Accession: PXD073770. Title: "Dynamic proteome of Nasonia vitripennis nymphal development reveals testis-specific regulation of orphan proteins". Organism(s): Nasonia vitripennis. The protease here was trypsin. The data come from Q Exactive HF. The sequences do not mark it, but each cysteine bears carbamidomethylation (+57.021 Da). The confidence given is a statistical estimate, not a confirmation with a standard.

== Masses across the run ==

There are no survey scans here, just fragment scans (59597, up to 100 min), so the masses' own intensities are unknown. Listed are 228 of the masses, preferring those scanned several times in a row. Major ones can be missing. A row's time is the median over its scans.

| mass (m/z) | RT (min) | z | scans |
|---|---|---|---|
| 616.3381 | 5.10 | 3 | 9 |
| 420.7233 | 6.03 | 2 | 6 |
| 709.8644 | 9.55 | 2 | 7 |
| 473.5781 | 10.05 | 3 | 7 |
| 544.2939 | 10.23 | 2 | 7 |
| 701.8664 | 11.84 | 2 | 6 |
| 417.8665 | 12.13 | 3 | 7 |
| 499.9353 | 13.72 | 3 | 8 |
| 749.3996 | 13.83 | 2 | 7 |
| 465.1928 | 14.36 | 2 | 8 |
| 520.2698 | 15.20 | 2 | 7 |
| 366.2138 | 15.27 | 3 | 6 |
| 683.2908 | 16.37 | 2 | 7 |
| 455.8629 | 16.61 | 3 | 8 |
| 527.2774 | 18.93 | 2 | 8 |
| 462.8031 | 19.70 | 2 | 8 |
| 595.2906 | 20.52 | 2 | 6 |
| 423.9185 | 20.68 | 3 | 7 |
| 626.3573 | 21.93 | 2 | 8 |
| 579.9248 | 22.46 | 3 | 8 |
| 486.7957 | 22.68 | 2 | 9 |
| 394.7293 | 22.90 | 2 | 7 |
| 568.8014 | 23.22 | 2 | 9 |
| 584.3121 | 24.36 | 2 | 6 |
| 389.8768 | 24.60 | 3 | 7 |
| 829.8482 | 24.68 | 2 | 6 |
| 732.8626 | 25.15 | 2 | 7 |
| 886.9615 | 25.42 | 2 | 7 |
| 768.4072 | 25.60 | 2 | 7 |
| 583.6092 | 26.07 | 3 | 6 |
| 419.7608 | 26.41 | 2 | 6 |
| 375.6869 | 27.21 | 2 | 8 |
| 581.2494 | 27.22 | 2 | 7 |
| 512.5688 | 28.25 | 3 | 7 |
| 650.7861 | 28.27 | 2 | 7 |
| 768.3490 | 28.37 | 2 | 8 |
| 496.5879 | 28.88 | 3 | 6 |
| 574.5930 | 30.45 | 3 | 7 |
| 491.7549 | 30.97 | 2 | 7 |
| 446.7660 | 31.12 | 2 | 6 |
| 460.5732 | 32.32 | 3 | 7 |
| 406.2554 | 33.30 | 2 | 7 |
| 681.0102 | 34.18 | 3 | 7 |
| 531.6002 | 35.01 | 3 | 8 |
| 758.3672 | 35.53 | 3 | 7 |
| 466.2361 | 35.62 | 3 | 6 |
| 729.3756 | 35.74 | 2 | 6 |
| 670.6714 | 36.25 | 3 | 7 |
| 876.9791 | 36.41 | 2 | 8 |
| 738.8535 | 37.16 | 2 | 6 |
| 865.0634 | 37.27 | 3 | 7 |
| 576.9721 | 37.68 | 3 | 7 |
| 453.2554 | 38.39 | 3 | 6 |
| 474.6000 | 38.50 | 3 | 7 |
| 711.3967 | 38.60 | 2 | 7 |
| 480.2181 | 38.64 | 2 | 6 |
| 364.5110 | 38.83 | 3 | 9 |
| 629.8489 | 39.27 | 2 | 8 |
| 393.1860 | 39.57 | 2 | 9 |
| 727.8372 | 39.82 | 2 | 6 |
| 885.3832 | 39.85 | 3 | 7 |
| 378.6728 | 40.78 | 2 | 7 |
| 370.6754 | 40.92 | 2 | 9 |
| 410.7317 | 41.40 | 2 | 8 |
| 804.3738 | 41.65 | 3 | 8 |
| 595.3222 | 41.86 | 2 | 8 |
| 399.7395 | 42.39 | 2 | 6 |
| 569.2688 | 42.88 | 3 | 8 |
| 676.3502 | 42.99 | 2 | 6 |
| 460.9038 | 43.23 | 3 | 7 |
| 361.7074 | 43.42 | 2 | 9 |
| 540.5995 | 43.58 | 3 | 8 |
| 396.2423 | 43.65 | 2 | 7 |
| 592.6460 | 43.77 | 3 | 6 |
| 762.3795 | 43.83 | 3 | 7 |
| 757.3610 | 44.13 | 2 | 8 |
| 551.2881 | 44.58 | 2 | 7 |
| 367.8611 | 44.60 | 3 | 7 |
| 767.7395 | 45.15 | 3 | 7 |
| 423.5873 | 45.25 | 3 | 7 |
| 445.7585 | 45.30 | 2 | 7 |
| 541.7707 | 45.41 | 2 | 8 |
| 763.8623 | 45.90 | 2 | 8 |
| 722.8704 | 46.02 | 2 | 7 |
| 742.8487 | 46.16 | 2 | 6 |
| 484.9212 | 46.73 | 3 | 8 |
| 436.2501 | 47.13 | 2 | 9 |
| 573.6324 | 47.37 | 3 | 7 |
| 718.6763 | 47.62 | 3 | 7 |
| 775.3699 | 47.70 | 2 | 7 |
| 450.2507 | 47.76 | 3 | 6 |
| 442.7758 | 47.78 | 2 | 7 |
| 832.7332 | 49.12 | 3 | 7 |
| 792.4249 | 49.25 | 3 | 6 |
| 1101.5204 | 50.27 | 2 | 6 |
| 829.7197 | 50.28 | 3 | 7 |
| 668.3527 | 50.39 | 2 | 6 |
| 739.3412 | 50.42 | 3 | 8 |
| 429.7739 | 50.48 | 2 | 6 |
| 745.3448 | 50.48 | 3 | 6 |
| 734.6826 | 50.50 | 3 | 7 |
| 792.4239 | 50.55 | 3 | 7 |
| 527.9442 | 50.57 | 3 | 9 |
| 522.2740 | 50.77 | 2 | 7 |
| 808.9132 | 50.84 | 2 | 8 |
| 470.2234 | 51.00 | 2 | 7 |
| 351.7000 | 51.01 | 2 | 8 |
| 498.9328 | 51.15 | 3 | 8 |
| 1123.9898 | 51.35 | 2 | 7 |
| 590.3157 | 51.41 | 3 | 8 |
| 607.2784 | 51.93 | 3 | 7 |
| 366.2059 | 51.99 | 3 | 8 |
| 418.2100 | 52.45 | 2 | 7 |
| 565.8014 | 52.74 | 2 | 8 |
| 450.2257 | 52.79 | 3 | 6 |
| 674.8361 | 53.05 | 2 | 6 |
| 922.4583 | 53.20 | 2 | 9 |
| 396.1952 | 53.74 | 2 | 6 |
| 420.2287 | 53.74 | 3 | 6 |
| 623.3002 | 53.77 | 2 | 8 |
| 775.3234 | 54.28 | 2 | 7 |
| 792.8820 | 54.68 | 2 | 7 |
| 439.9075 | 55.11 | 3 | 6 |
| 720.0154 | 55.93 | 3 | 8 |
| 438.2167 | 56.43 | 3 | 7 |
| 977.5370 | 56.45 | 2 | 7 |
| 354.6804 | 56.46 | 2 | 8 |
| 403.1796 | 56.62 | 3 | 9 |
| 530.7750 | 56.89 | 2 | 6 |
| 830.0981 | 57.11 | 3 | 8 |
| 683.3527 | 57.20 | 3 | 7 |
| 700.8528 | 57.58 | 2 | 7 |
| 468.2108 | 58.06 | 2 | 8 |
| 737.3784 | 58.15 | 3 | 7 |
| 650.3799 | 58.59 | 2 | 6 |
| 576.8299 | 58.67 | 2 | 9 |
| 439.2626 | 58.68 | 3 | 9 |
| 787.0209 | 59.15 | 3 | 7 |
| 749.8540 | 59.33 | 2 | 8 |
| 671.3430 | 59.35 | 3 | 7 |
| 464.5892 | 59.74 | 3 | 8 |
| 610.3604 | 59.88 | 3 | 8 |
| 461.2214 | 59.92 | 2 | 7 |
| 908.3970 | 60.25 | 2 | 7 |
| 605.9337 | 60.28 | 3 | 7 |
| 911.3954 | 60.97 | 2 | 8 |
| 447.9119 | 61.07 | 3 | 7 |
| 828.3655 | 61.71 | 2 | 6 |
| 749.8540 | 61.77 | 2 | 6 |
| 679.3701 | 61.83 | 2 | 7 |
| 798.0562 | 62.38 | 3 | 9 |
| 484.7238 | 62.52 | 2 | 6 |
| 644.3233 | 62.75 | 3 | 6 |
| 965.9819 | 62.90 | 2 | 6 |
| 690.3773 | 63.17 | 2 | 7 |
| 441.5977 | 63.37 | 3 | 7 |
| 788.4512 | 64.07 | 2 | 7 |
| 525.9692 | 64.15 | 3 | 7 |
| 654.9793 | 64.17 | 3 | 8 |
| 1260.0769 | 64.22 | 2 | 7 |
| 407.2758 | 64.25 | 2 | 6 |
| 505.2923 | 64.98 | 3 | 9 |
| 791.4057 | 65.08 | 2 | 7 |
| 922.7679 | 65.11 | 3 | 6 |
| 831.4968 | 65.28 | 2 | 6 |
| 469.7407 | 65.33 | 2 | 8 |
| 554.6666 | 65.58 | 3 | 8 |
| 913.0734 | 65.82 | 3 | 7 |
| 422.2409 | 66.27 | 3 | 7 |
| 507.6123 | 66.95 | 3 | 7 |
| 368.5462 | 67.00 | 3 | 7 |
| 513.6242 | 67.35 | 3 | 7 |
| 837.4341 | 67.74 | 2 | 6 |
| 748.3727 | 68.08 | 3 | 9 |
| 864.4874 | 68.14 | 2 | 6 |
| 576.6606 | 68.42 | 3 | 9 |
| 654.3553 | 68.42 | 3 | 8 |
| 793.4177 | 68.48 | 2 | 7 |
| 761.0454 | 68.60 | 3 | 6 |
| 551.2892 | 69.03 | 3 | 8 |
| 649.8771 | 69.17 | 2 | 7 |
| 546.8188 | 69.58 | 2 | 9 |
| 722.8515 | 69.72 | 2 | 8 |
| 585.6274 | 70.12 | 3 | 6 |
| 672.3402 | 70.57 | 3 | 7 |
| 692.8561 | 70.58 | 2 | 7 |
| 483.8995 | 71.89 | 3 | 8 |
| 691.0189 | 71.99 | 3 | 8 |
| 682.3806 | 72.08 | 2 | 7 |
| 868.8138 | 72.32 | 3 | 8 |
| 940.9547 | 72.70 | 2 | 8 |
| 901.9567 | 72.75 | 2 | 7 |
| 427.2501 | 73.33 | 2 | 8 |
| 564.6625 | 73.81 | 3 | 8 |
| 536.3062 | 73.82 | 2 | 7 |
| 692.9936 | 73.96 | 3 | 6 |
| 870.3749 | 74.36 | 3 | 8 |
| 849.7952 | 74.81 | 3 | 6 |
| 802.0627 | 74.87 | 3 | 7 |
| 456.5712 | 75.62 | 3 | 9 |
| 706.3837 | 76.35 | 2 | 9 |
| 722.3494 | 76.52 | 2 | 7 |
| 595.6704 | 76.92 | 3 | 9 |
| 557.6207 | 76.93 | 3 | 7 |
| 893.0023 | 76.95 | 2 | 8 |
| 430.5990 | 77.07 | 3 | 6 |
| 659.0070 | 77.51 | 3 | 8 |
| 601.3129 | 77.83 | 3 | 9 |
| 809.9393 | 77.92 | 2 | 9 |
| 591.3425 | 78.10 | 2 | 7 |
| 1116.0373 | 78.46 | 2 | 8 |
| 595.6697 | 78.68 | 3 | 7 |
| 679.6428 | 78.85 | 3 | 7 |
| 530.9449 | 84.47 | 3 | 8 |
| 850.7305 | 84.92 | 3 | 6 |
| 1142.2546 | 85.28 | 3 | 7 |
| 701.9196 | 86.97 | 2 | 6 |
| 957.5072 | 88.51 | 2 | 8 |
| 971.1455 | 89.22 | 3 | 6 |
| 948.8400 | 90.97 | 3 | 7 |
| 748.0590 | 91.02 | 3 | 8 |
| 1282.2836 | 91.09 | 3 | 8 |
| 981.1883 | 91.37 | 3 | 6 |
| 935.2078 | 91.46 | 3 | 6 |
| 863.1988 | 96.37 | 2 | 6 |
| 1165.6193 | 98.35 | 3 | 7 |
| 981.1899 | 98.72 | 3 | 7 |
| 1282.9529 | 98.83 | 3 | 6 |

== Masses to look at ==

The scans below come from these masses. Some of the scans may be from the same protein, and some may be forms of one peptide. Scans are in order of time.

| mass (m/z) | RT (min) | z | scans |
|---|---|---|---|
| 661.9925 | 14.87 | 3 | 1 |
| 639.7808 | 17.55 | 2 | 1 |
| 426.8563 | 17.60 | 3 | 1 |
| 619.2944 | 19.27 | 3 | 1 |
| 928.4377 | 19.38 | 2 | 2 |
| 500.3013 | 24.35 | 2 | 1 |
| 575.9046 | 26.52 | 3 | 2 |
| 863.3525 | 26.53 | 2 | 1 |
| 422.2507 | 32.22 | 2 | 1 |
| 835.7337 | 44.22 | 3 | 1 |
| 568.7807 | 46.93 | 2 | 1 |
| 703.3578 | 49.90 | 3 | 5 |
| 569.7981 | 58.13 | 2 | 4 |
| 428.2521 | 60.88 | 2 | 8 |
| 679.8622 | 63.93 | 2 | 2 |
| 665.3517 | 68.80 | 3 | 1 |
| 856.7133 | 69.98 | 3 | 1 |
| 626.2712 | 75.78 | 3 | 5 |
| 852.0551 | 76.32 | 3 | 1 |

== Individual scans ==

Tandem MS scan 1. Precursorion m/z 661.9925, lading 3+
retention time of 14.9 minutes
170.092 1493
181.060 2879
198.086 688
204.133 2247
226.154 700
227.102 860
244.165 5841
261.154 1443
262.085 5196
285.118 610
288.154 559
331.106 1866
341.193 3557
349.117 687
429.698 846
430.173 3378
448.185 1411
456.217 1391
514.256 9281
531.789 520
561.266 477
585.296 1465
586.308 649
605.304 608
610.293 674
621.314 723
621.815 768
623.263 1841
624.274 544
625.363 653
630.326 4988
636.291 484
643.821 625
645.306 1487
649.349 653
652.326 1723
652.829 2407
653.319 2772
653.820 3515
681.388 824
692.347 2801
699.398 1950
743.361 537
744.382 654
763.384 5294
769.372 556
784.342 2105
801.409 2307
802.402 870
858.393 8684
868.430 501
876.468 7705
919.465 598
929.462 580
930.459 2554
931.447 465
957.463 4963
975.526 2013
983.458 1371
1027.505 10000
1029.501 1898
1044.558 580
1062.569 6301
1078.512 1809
Interpreted peaks:
244.165: y2
744.382: y6
801.409: y7
930.459: y8
1027.505: y9
621.314: y11^2
514.256: b6
585.296: b7
743.361: b9
858.393: b10
429.698: b10^2
957.463: b11
226.154: y2-H2O
929.462: a11
621.815: y11^2 13C
Sequences that fit: {"KAGAGEASADVPEGEENKPK": 0.90}
Source protein: Methionine aminopeptidase 2 (100117535, A0A7M7G2S0)

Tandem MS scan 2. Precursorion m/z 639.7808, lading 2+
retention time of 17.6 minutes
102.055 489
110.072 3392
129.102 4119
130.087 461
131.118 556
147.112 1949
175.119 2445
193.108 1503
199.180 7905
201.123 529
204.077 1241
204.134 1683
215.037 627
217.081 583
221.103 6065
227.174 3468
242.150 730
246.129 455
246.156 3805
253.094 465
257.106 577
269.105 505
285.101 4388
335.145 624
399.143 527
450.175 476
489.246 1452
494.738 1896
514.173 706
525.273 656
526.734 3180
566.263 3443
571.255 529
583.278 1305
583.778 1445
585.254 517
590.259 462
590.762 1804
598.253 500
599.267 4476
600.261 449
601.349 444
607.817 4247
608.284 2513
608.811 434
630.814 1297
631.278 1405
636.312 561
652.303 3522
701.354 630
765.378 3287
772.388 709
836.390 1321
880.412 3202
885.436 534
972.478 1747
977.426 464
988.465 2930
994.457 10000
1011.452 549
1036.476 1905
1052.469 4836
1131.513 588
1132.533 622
Interpreted peaks:
175.119: y1
246.156: y2
489.246: y4
652.303: y5
765.378: y6
880.412: y7
994.457: y8
1131.513: y9
566.263: y9^2
285.101: b2
399.143: b3
514.173: b4
977.426: y8-NH3
221.103: b2-CH4SO
335.145: b3-CH4SO
450.175: b4-CH4SO
257.106: a2
102.055: imm E
110.072: imm H
Sequences that fit: {"M(ox)HNDIYNEAR": 0.99}
Source protein: Methionine aminopeptidase 2 (100117535, A0A7M7G2S0)

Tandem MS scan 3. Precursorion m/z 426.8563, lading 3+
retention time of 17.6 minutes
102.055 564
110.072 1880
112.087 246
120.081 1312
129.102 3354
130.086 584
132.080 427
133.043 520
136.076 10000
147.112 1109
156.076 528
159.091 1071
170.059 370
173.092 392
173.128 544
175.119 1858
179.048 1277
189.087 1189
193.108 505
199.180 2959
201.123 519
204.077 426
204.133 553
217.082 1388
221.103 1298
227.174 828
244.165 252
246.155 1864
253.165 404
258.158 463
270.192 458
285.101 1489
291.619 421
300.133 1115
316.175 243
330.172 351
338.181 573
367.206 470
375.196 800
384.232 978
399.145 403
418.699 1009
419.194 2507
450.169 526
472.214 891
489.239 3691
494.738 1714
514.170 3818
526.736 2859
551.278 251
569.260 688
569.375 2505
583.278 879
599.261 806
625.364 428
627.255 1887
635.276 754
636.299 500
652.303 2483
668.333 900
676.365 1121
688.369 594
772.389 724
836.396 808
Same neutral mass as scan 2, at another charge and at about the same time. The peaks in common include scan 2's b2, b3, b4, y1, y2, y4 and y5.
Interpreted peaks:
175.119: y1
246.155: y2
375.196: y3
489.239: y4
652.303: y5
285.101: b2
399.145: b3
514.170: b4
627.255: b5
472.214: y4-NH3
635.276: y5-NH3
221.103: b2-CH4SO
450.169: b4-CH4SO
599.261: a5
102.055: imm E
110.072: imm H
112.087: imm R-NH3
136.076: imm Y
Sequences that fit: {"M(ox)HNDIYNEAR": 0.99}
Source protein: Methionine aminopeptidase 2 (100117535, A0A7M7G2S0)

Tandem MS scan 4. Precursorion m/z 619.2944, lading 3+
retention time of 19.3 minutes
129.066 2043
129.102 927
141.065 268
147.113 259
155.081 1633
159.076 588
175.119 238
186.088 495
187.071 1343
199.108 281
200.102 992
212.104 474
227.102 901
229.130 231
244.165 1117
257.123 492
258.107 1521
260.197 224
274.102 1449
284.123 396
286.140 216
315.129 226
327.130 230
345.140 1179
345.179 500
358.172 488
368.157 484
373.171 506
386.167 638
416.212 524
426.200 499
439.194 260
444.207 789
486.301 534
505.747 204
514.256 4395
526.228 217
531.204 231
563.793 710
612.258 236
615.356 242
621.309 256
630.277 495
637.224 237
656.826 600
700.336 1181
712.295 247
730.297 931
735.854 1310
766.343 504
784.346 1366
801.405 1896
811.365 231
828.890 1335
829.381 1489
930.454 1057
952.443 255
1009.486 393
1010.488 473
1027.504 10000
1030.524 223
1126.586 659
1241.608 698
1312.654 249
Compared with scan 1, this peptide measures about 128.09 Da lighter. The peaks in common include scan 1's y2, y7, y8, y9 and y11^2. Moved by the same mass: that scan's b6 to 386.167 (b5 here), b10 to 730.297 (b9 here), b11 to 829.381 (b10 here).
Interpreted peaks:
147.113: y1
244.165: y2
486.301: y4
615.356: y5
801.405: y7
930.454: y8
1027.504: y9
514.256: y9^2
1126.586: y10
563.793: y10^2
1241.608: y11
621.309: y11^2
1312.654: y12
656.826: y12^2
700.336: y13^2
735.854: y14^2
828.890: y16^2
129.066: b2
200.102: b3
257.123: b4
386.167: b5
730.297: b9
829.381: b10
129.102: y1-H2O
1009.486: y9-H2O
1010.488: y9-NH3
505.747: y9-NH3^2
368.157: b5-H2O
439.194: b6-H2O
526.228: b7-H2O
712.295: b9-H2O
811.365: b10-H2O
229.130: a4
358.172: a5
141.065: internal AS-H2O
159.076: internal AS
186.088: internal GAG
187.071: internal GE
199.108: internal PE-CO
227.102: internal PE
258.107: internal AGE
274.102: internal SAD
284.123: internal PEG
286.140: internal ADV
315.129: internal GAGE
345.140: internal GEAS
373.171: internal SADV
Sequences that fit: {"AGAGEASADVPEGEENKPK": 0.99}
Source protein: Methionine aminopeptidase 2 (100117535, A0A7M7G2S0)

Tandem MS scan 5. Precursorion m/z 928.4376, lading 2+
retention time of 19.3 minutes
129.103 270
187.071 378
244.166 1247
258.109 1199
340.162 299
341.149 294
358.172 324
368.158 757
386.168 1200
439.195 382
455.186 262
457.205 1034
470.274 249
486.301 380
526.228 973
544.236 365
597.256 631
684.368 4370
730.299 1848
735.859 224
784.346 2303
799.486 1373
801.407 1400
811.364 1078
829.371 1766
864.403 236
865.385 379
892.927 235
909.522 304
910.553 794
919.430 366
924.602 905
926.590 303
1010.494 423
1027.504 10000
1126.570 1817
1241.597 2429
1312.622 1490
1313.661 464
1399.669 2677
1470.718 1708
Same neutral mass as scan 4, at another charge and at about the same time. Recurring here: scan 4's b10, y2, y4, y7, y9, y10, y11 and y14^2.
Interpreted peaks:
244.166: y2
486.301: y4
801.407: y7
1027.504: y9
1126.570: y10
1241.597: y11
1312.622: y12
1399.669: y13
1470.718: y14
735.859: y14^2
864.403: y17^2
892.927: y18^2
386.168: b5
457.205: b6
544.236: b7
730.299: b9
829.371: b10
129.103: y1-H2O
1010.494: y9-NH3
368.158: b5-H2O
439.195: b6-H2O
526.228: b7-H2O
597.256: b8-H2O
811.364: b10-H2O
358.172: a5
919.430: prec-H2O^2
187.071: internal GE
258.109: internal AGE
Sequences that fit: {"AGAGEASADVPEGEENKPK": 0.99}
Source protein: Methionine aminopeptidase 2 (100117535, A0A7M7G2S0)

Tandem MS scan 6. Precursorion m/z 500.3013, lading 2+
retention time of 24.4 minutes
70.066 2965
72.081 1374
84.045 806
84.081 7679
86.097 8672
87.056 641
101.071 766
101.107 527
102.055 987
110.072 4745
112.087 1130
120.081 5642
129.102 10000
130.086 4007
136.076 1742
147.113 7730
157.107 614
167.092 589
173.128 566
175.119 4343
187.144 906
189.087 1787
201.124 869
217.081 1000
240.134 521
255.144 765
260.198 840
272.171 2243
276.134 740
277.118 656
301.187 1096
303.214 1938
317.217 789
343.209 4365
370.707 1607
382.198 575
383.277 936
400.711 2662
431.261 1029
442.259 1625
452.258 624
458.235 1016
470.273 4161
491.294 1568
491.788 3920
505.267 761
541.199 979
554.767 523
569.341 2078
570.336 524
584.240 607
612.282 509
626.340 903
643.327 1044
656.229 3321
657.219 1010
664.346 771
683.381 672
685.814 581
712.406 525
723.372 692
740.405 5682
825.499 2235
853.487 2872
Interpreted peaks:
147.113: y1
260.198: y2
317.217: y3
431.261: y4
383.277: b3
569.341: b5
683.381: b6
740.405: b7
370.707: b7^2
853.487: b8
129.102: y1-H2O
130.086: y1-NH3
712.406: y7-H2O
723.372: b7-NH3
825.499: a8
491.294: prec-H2O^2
491.788: prec-NH3^2
84.045: imm E-H2O
84.081: imm K-NH3
86.097: imm L/I
87.056: imm N
101.107: imm K
102.055: imm E
112.087: imm R-NH3
Sequences that fit: {"RLIGENGLK": 0.99}
Source protein: Methionine aminopeptidase 2 (100117535, A0A7M7G2S0)

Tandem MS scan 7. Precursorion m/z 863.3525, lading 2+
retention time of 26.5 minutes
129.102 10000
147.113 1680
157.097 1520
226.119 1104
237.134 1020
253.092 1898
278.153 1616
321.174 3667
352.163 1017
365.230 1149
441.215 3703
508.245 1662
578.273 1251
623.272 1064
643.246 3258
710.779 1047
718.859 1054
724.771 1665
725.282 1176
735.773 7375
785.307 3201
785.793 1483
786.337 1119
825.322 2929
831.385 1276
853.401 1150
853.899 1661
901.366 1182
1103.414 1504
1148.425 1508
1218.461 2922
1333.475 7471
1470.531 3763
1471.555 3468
Interpreted peaks:
147.113: y1
278.153: y2
441.215: y3
578.273: y4
825.322: y6
1103.414: y8
1218.461: y9
1333.475: y10
1470.531: y11
735.773: y11^2
785.307: y12^2
157.097: b2
508.245: b5
623.272: b6
786.337: b7
901.366: b8
1148.425: b10
643.246: b11^2
724.771: b12^2
129.102: a2
237.134: internal VH
253.092: internal HD
352.163: internal VHD
Sequences that fit: {"GVVHDDYDCSHYMK": 0.99}
Source protein: Methionine aminopeptidase 2 (100117535, A0A7M7G2S0)

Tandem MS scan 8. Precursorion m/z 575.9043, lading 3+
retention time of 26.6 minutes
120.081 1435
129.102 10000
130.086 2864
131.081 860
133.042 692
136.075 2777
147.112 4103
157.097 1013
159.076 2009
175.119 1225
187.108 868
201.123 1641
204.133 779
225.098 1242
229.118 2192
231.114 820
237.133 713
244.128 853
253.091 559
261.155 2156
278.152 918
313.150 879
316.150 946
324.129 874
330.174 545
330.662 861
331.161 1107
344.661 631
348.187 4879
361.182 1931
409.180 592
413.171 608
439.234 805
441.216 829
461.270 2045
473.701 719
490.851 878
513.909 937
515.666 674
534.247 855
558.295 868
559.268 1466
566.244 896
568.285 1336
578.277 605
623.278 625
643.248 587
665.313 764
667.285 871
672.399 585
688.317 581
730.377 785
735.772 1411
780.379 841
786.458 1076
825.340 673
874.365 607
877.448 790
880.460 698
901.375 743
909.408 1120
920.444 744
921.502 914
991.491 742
The same neutral mass as scan 7, in a different charge state and at about the same time. Shared peaks include that scan's b8, b11^2, y1, y2, y3, y4, y6 and y11^2.
Interpreted peaks:
147.112: y1
278.152: y2
441.216: y3
578.277: y4
665.313: y5
825.340: y6
413.171: y6^2
735.772: y11^2
490.851: y11^3
157.097: b2
623.278: b6
901.375: b8
643.248: b11^2
130.086: y1-NH3
129.102: a2
133.042: imm C(cam)
136.075: imm Y
Sequences that fit: {"GVVHDDYDCSHYMK": 0.99}
Source protein: Methionine aminopeptidase 2 (100117535, A0A7M7G2S0)
Probable co-eluting peptide: DAHLNHEELCQTMK/3 at m/z 575.93, with b3 324.129, y5 667.285, b6 688.317, y6 780.379

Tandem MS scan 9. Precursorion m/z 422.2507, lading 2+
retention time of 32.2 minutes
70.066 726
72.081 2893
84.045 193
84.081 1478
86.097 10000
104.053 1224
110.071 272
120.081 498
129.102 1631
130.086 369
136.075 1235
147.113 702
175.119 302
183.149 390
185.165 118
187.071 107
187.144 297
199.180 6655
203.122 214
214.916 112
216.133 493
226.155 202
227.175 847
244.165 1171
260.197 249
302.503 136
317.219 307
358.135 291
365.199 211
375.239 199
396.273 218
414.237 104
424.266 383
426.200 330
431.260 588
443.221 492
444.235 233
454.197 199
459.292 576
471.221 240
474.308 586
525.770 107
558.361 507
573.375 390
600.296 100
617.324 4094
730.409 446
Relative to scan 6, the neutral mass is about 156.10 Da lighter. Shared peaks include that scan's y1, y2, y3 and y4. Shifted by that mass: that scan's b3 to 227.175 (b2 here).
Interpreted peaks:
147.113: y1
260.197: y2
317.219: y3
431.260: y4
216.133: y4^2
617.324: y6
730.409: y7
227.175: b2
129.102: y1-H2O
130.086: y1-NH3
414.237: y4-NH3
600.296: y6-NH3
199.180: a2
187.071: internal GE
358.135: internal GENG
84.045: imm E-H2O
84.081: imm K-NH3
86.097: imm L/I
Sequences that fit: {"LIGENGLK": 0.99}
Source protein: Methionine aminopeptidase 2 (100117535, A0A7M7G2S0)

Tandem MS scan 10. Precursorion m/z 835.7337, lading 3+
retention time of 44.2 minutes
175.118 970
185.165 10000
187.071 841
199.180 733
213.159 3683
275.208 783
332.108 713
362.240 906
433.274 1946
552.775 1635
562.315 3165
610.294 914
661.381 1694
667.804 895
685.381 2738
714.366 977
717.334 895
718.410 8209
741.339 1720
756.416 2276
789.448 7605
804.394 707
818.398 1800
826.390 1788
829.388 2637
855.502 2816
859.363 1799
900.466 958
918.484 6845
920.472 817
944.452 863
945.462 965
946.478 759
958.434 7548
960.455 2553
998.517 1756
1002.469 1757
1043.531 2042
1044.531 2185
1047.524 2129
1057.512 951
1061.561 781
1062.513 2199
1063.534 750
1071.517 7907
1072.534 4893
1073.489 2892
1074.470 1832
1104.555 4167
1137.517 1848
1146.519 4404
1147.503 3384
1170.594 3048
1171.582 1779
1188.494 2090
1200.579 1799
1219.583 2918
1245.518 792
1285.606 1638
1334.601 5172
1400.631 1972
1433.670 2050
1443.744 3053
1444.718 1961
Interpreted peaks:
275.208: y2
362.240: y3
433.274: y4
562.315: y5
661.381: y6
718.410: y7
789.448: y8
918.484: y9
1047.524: y10
1104.555: y11
552.775: y11^2
1219.583: y12
610.294: y12^2
1334.601: y13
667.804: y13^2
1433.670: y14
717.334: y14^2
1146.519: y21^2
213.159: b2
714.366: b6
829.388: b7
958.434: b8
1071.517: b9
1170.594: b10
1285.606: b11
1400.631: b12
900.466: y9-H2O
1137.517: y21-H2O^2
185.165: a2
187.071: internal GE
Sequences that fit: {"LVDEEKDEIVDDGEEAGVEASKK with an M+1 precursor": 0.99}
Source protein: Methionine aminopeptidase 2 (100117535, A0A7M7G2S0)

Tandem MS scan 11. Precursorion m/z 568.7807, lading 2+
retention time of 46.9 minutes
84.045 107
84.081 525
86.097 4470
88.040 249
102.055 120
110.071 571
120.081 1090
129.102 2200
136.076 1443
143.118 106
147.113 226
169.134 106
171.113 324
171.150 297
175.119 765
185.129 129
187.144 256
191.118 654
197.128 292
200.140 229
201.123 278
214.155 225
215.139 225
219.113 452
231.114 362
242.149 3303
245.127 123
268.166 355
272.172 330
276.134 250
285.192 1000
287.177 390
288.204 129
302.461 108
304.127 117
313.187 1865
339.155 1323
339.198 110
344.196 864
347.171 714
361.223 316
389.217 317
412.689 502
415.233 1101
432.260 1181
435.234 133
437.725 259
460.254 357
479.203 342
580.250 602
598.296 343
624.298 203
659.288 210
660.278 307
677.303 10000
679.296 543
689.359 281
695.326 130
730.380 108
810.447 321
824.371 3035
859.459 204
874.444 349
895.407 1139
Interpreted peaks:
175.119: y1
479.203: y4
580.250: y5
677.303: y6
339.155: y6^2
824.371: y7
412.689: y7^2
895.407: y8
242.149: b3
313.187: b4
460.254: b5
245.127: y2-NH3
659.288: y6-H2O
660.278: y6-NH3
214.155: a3
285.192: a4
432.260: a5
143.118: internal GL-CO
171.113: internal GL
185.129: internal LA
191.118: internal AF-CO
219.113: internal AF
389.217: internal GLAF
86.097: imm L/I
120.081: imm F
Sequences that fit: {"AGLAFPTGCSR": 0.99}
Source protein: Methionine aminopeptidase 2 (100117535, A0A7M7G2S0)

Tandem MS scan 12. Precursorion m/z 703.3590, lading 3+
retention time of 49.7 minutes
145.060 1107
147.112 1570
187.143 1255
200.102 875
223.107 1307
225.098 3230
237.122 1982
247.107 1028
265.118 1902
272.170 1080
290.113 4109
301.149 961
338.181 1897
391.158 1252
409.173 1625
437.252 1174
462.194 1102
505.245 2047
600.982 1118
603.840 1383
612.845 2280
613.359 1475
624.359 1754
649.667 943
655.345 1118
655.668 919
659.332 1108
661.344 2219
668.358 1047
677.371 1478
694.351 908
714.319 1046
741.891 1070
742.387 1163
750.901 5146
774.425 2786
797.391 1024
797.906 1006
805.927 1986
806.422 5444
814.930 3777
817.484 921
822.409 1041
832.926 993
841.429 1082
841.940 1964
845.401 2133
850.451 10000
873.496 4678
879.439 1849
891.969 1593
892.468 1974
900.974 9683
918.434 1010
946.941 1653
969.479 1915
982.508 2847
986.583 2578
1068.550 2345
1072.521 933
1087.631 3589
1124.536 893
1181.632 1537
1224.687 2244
Interpreted peaks:
147.112: y1
505.245: y4
661.344: y5
774.425: y6
873.496: y7
437.252: y7^2
986.583: y8
1087.631: y9
1224.687: y10
612.845: y10^2
677.371: y11^2
750.901: y12^2
814.930: y13^2
850.451: y14^2
900.974: y15^2
600.982: y15^3
982.508: y16^2
145.060: b2
409.173: b4
603.840: y10-H2O^2
668.358: y11-H2O^2
741.891: y12-H2O^2
742.387: y12-NH3^2
805.927: y13-H2O^2
806.422: y13-NH3^2
891.969: y15-H2O^2
290.113: b3-H2O
391.158: b4-H2O
462.194: b5-H2O
841.940: b15-H2O^2
892.468: b16-H2O^2
200.102: internal AQ
237.122: internal YT-CO
247.107: internal YT-H2O
265.118: internal YT
301.149: internal TAQ
Sequences that fit: {"GSYTAQFEHTIVLRPTCK": 0.99}
Source protein: Methionine aminopeptidase 2 (100117535, A0A7M7G2S0)

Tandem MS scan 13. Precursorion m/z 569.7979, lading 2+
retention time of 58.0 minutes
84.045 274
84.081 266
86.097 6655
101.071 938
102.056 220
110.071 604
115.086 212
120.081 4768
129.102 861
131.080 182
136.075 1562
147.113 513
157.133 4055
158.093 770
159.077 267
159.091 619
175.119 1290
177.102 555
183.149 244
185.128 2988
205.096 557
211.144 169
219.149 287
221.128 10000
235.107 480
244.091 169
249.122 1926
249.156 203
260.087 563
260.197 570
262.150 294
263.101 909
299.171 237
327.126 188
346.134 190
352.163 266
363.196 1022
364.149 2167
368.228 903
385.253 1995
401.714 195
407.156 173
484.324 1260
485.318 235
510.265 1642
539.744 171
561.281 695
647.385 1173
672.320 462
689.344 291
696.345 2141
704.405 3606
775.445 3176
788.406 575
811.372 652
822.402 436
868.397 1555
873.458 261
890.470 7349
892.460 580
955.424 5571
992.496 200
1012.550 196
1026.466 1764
Interpreted peaks:
175.119: y1
385.253: y3
484.324: y4
647.385: y5
704.405: y6
775.445: y7
890.470: y8
249.122: b2
364.149: b3
158.093: y1-NH3
368.228: y3-NH3
510.265: y9-H2O^2
346.134: b3-H2O
221.128: a2
561.281: prec-NH3^2
183.149: internal PL-CO
211.144: internal PL
235.107: internal FD-CO
244.091: internal DAG
263.101: internal FD
407.156: internal DAGY
86.097: imm L/I
120.081: imm F
136.075: imm Y
Sequences that fit: {"TFDAGYVPLR": 0.99}
Source protein: Methionine aminopeptidase 2 (100117535, A0A7M7G2S0)
Probable co-eluting peptide: LASGDWFTSR/2 at m/z 570.28, with b2 185.128, y2 262.150, y3 363.196, y5 696.345, y6 811.372, y7 868.397, y8 955.424, y9 1026.466

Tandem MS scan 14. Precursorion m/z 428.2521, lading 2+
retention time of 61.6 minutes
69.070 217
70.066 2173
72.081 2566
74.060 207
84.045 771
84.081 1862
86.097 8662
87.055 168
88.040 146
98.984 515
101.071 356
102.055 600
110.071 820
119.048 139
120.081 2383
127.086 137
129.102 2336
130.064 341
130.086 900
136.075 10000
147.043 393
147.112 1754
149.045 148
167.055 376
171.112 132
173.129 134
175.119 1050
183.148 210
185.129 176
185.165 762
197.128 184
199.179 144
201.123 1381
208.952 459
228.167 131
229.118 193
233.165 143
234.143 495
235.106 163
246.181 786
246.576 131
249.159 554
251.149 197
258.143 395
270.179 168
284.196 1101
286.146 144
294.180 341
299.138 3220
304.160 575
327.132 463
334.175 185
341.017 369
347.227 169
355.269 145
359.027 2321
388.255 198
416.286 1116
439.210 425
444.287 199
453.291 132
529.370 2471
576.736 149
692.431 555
Interpreted peaks:
147.112: y1
246.181: y2
416.286: y4
529.370: y5
692.431: y6
327.132: b2
129.102: y1-H2O
130.086: y1-NH3
299.138: a2
171.112: internal LG
270.179: internal GLV
284.196: internal LGL
334.175: internal YLG
72.081: imm V
84.081: imm K-NH3
86.097: imm L/I
136.075: imm Y
Sequences that fit: {"YYLGLVK": 0.80}
Source protein: Uncharacterized protein (A0A7M7PXX6), if the peptide is right

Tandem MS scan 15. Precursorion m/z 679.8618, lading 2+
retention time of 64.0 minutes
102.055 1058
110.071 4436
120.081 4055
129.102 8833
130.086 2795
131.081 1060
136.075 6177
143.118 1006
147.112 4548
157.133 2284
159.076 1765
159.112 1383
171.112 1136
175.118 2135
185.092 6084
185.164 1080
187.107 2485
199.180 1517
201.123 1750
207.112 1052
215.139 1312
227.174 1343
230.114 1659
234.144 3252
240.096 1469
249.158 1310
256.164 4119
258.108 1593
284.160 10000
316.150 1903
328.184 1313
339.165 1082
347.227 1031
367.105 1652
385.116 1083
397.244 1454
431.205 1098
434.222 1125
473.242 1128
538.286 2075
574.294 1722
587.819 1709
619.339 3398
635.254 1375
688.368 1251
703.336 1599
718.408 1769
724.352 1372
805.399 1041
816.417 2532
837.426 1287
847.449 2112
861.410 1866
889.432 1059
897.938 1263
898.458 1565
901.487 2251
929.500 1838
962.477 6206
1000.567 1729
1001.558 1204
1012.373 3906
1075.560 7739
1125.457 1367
Interpreted peaks:
147.112: y1
434.222: y4
619.339: y6
718.408: y7
847.449: y8
962.477: y9
1075.560: y10
538.286: y10^2
587.819: y11^2
185.092: b2
284.160: b3
397.244: b4
129.102: y1-H2O
130.086: y1-NH3
256.164: a3
328.184: internal VLD
102.055: imm E
Sequences that fit: {"(ac)-AAVLDEVGKSAEK": 0.99}
Source protein: Methionine aminopeptidase 2 (100117535, A0A7M7G2S0)

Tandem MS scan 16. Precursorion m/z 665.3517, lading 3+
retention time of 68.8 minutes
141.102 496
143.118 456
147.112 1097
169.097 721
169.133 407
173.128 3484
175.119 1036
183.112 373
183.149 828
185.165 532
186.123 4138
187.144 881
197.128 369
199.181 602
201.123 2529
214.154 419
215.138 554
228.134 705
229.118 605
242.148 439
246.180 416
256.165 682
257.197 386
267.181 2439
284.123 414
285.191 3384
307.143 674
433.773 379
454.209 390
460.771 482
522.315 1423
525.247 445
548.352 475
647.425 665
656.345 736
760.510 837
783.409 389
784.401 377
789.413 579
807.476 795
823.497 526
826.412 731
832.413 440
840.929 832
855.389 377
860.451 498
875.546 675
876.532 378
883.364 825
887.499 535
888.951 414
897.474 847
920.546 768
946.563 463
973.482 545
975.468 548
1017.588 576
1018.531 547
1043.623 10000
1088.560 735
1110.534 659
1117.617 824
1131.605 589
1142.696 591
Interpreted peaks:
147.112: y1
307.143: y2
454.209: y3
525.247: y4
826.412: y7
973.482: y8
1110.534: y9
840.929: y14^2
897.474: y15^2
201.123: b2
832.413: y14-NH3^2
888.951: y15-NH3^2
183.112: b2-H2O
173.128: a2
Sequences that fit: {"SLLNTINKHFSTLAFCK": 0.90}
Source protein: Methionine aminopeptidase 2 (100117535, A0A7M7G2S0)

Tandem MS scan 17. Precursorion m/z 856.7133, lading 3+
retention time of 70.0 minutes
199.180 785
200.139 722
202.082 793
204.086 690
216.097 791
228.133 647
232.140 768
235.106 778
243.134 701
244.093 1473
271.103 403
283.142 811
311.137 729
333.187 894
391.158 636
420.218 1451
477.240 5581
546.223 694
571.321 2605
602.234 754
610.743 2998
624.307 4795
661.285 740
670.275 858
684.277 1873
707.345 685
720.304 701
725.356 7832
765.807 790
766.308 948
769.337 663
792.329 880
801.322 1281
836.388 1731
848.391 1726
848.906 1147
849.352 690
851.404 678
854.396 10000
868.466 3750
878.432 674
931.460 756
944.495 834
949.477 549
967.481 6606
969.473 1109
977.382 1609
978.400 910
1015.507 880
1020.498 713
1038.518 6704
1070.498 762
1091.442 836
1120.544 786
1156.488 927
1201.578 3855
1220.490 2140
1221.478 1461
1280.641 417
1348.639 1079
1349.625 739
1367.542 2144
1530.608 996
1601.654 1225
Interpreted peaks:
232.140: y2
333.187: y3
420.218: y4
477.240: y5
624.307: y6
725.356: y7
854.396: y8
967.481: y9
1038.518: y10
1201.578: y11
1348.639: y12
244.093: b3
1091.442: b10
546.223: b10^2
1220.490: b11
610.743: b11^2
1367.542: b12
684.277: b12^2
1530.608: b13
765.807: b13^2
1601.654: b14
801.322: b14^2
707.345: y7-H2O
836.388: y8-H2O
949.477: y9-H2O
1020.498: y10-H2O
1156.488: b11-CH4SO
602.234: b11-NH3^2
792.329: b14-H2O^2
849.352: b15-NH3^2
216.097: a3
235.106: internal YA
243.134: internal IE
283.142: internal FY-CO
311.137: internal FY
391.158: internal NEF
766.308: b13^2 13C
Sequences that fit: {"GGEATRM(ox)EENEFYAIETFGSTGR": 0.99}
Source protein: Methionine aminopeptidase 2 (100117535, A0A7M7G2S0)

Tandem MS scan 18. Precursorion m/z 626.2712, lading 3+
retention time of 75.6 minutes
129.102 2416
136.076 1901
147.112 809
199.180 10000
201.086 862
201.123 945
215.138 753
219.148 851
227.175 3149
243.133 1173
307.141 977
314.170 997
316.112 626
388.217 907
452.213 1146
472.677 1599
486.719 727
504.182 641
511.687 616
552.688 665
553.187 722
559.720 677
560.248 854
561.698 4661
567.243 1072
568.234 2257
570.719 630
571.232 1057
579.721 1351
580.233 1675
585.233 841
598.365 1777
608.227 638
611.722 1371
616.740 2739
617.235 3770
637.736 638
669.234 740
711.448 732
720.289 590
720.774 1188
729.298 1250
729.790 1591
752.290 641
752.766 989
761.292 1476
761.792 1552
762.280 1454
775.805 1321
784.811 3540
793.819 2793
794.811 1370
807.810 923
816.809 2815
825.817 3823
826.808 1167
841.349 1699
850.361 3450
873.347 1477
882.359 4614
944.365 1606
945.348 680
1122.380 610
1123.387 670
Interpreted peaks: none made
Sequences that fit: no confident match

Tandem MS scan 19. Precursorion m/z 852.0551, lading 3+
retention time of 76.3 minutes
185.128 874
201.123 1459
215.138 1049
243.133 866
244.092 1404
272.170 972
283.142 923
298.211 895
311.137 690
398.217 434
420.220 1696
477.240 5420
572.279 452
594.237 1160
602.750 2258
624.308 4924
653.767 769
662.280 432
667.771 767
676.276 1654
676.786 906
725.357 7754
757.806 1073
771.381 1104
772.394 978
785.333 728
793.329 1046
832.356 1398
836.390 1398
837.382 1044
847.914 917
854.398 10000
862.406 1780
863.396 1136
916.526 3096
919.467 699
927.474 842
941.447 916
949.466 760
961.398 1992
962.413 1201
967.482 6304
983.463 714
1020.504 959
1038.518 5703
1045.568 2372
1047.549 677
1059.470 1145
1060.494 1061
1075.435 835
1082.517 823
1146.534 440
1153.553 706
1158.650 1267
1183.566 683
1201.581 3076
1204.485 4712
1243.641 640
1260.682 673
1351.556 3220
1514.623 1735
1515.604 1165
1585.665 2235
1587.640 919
Interpreted peaks:
420.220: y4
477.240: y5
624.308: y6
725.357: y7
854.398: y8
967.482: y9
1038.518: y10
1201.581: y11
244.092: b3
572.279: b6
832.356: b8
961.398: b9
1075.435: b10
1204.485: b11
602.750: b11^2
1351.556: b12
676.276: b12^2
1514.623: b13
757.806: b13^2
1585.665: b14
793.329: b14^2
836.390: y8-H2O
949.466: y9-H2O
1020.504: y10-H2O
1183.566: y11-H2O
594.237: b11-NH3^2
667.771: b12-NH3^2
185.128: internal AI
215.138: internal IE-CO
243.133: internal IE
283.142: internal FY-CO
311.137: internal FY
Sequences that fit: {"GGEATRMEENEFYAIETFGSTGR with an M+2 precursor": 0.99}
Source protein: Methionine aminopeptidase 2 (100117535, A0A7M7G2S0)

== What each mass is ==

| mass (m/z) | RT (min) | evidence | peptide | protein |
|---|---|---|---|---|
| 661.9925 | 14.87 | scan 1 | KAGAGEASADVPEGEENKPK | Methionine aminopeptidase 2 (A0A7M7G2S0) |
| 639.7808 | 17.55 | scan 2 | M(ox)HNDIYNEAR | Methionine aminopeptidase 2 (A0A7M7G2S0) |
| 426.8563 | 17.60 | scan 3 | M(ox)HNDIYNEAR | Methionine aminopeptidase 2 (A0A7M7G2S0) |
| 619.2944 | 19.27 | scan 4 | AGAGEASADVPEGEENKPK | Methionine aminopeptidase 2 (A0A7M7G2S0) |
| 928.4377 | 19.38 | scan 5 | AGAGEASADVPEGEENKPK | Methionine aminopeptidase 2 (A0A7M7G2S0) |
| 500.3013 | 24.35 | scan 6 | RLIGENGLK | Methionine aminopeptidase 2 (A0A7M7G2S0) |
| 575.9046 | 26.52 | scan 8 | GVVHDDYDCSHYMK | Methionine aminopeptidase 2 (A0A7M7G2S0) |
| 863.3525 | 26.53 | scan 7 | GVVHDDYDCSHYMK | Methionine aminopeptidase 2 (A0A7M7G2S0) |
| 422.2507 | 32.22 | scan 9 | LIGENGLK | Methionine aminopeptidase 2 (A0A7M7G2S0) |
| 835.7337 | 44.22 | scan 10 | LVDEEKDEIVDDGEEAGVEASKK with an M+1 precursor | Methionine aminopeptidase 2 (A0A7M7G2S0) |
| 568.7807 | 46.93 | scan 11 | AGLAFPTGCSR | Methionine aminopeptidase 2 (A0A7M7G2S0) |
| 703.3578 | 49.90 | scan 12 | GSYTAQFEHTIVLRPTCK | Methionine aminopeptidase 2 (A0A7M7G2S0) |
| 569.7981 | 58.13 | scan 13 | TFDAGYVPLR | Methionine aminopeptidase 2 (A0A7M7G2S0) |
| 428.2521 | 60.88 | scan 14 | YYLGLVK (uncertain) | Uncharacterized protein (A0A7M7PXX6), if the peptide is right |
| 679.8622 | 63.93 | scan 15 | (ac)-AAVLDEVGKSAEK | Methionine aminopeptidase 2 (A0A7M7G2S0) |
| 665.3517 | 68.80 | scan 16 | SLLNTINKHFSTLAFCK | Methionine aminopeptidase 2 (A0A7M7G2S0) |
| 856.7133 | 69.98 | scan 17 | GGEATRM(ox)EENEFYAIETFGSTGR | Methionine aminopeptidase 2 (A0A7M7G2S0) |
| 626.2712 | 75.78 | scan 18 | not assigned | - |
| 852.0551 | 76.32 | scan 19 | GGEATRMEENEFYAIETFGSTGR with an M+2 precursor | Methionine aminopeptidase 2 (A0A7M7G2S0) |

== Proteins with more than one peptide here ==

- Scans 1, 2, 3, 4, 5, 6, 7, 8, 9, 10, 11, 12, 13, 15, 16, 17 and 19: 13 peptides of Methionine aminopeptidase 2 (100117535, A0A7M7G2S0). These scans cover residues 2-37, 46-65, 156-165, 201-220, 344-390, 396-412 and 447-464 of its 473 residues.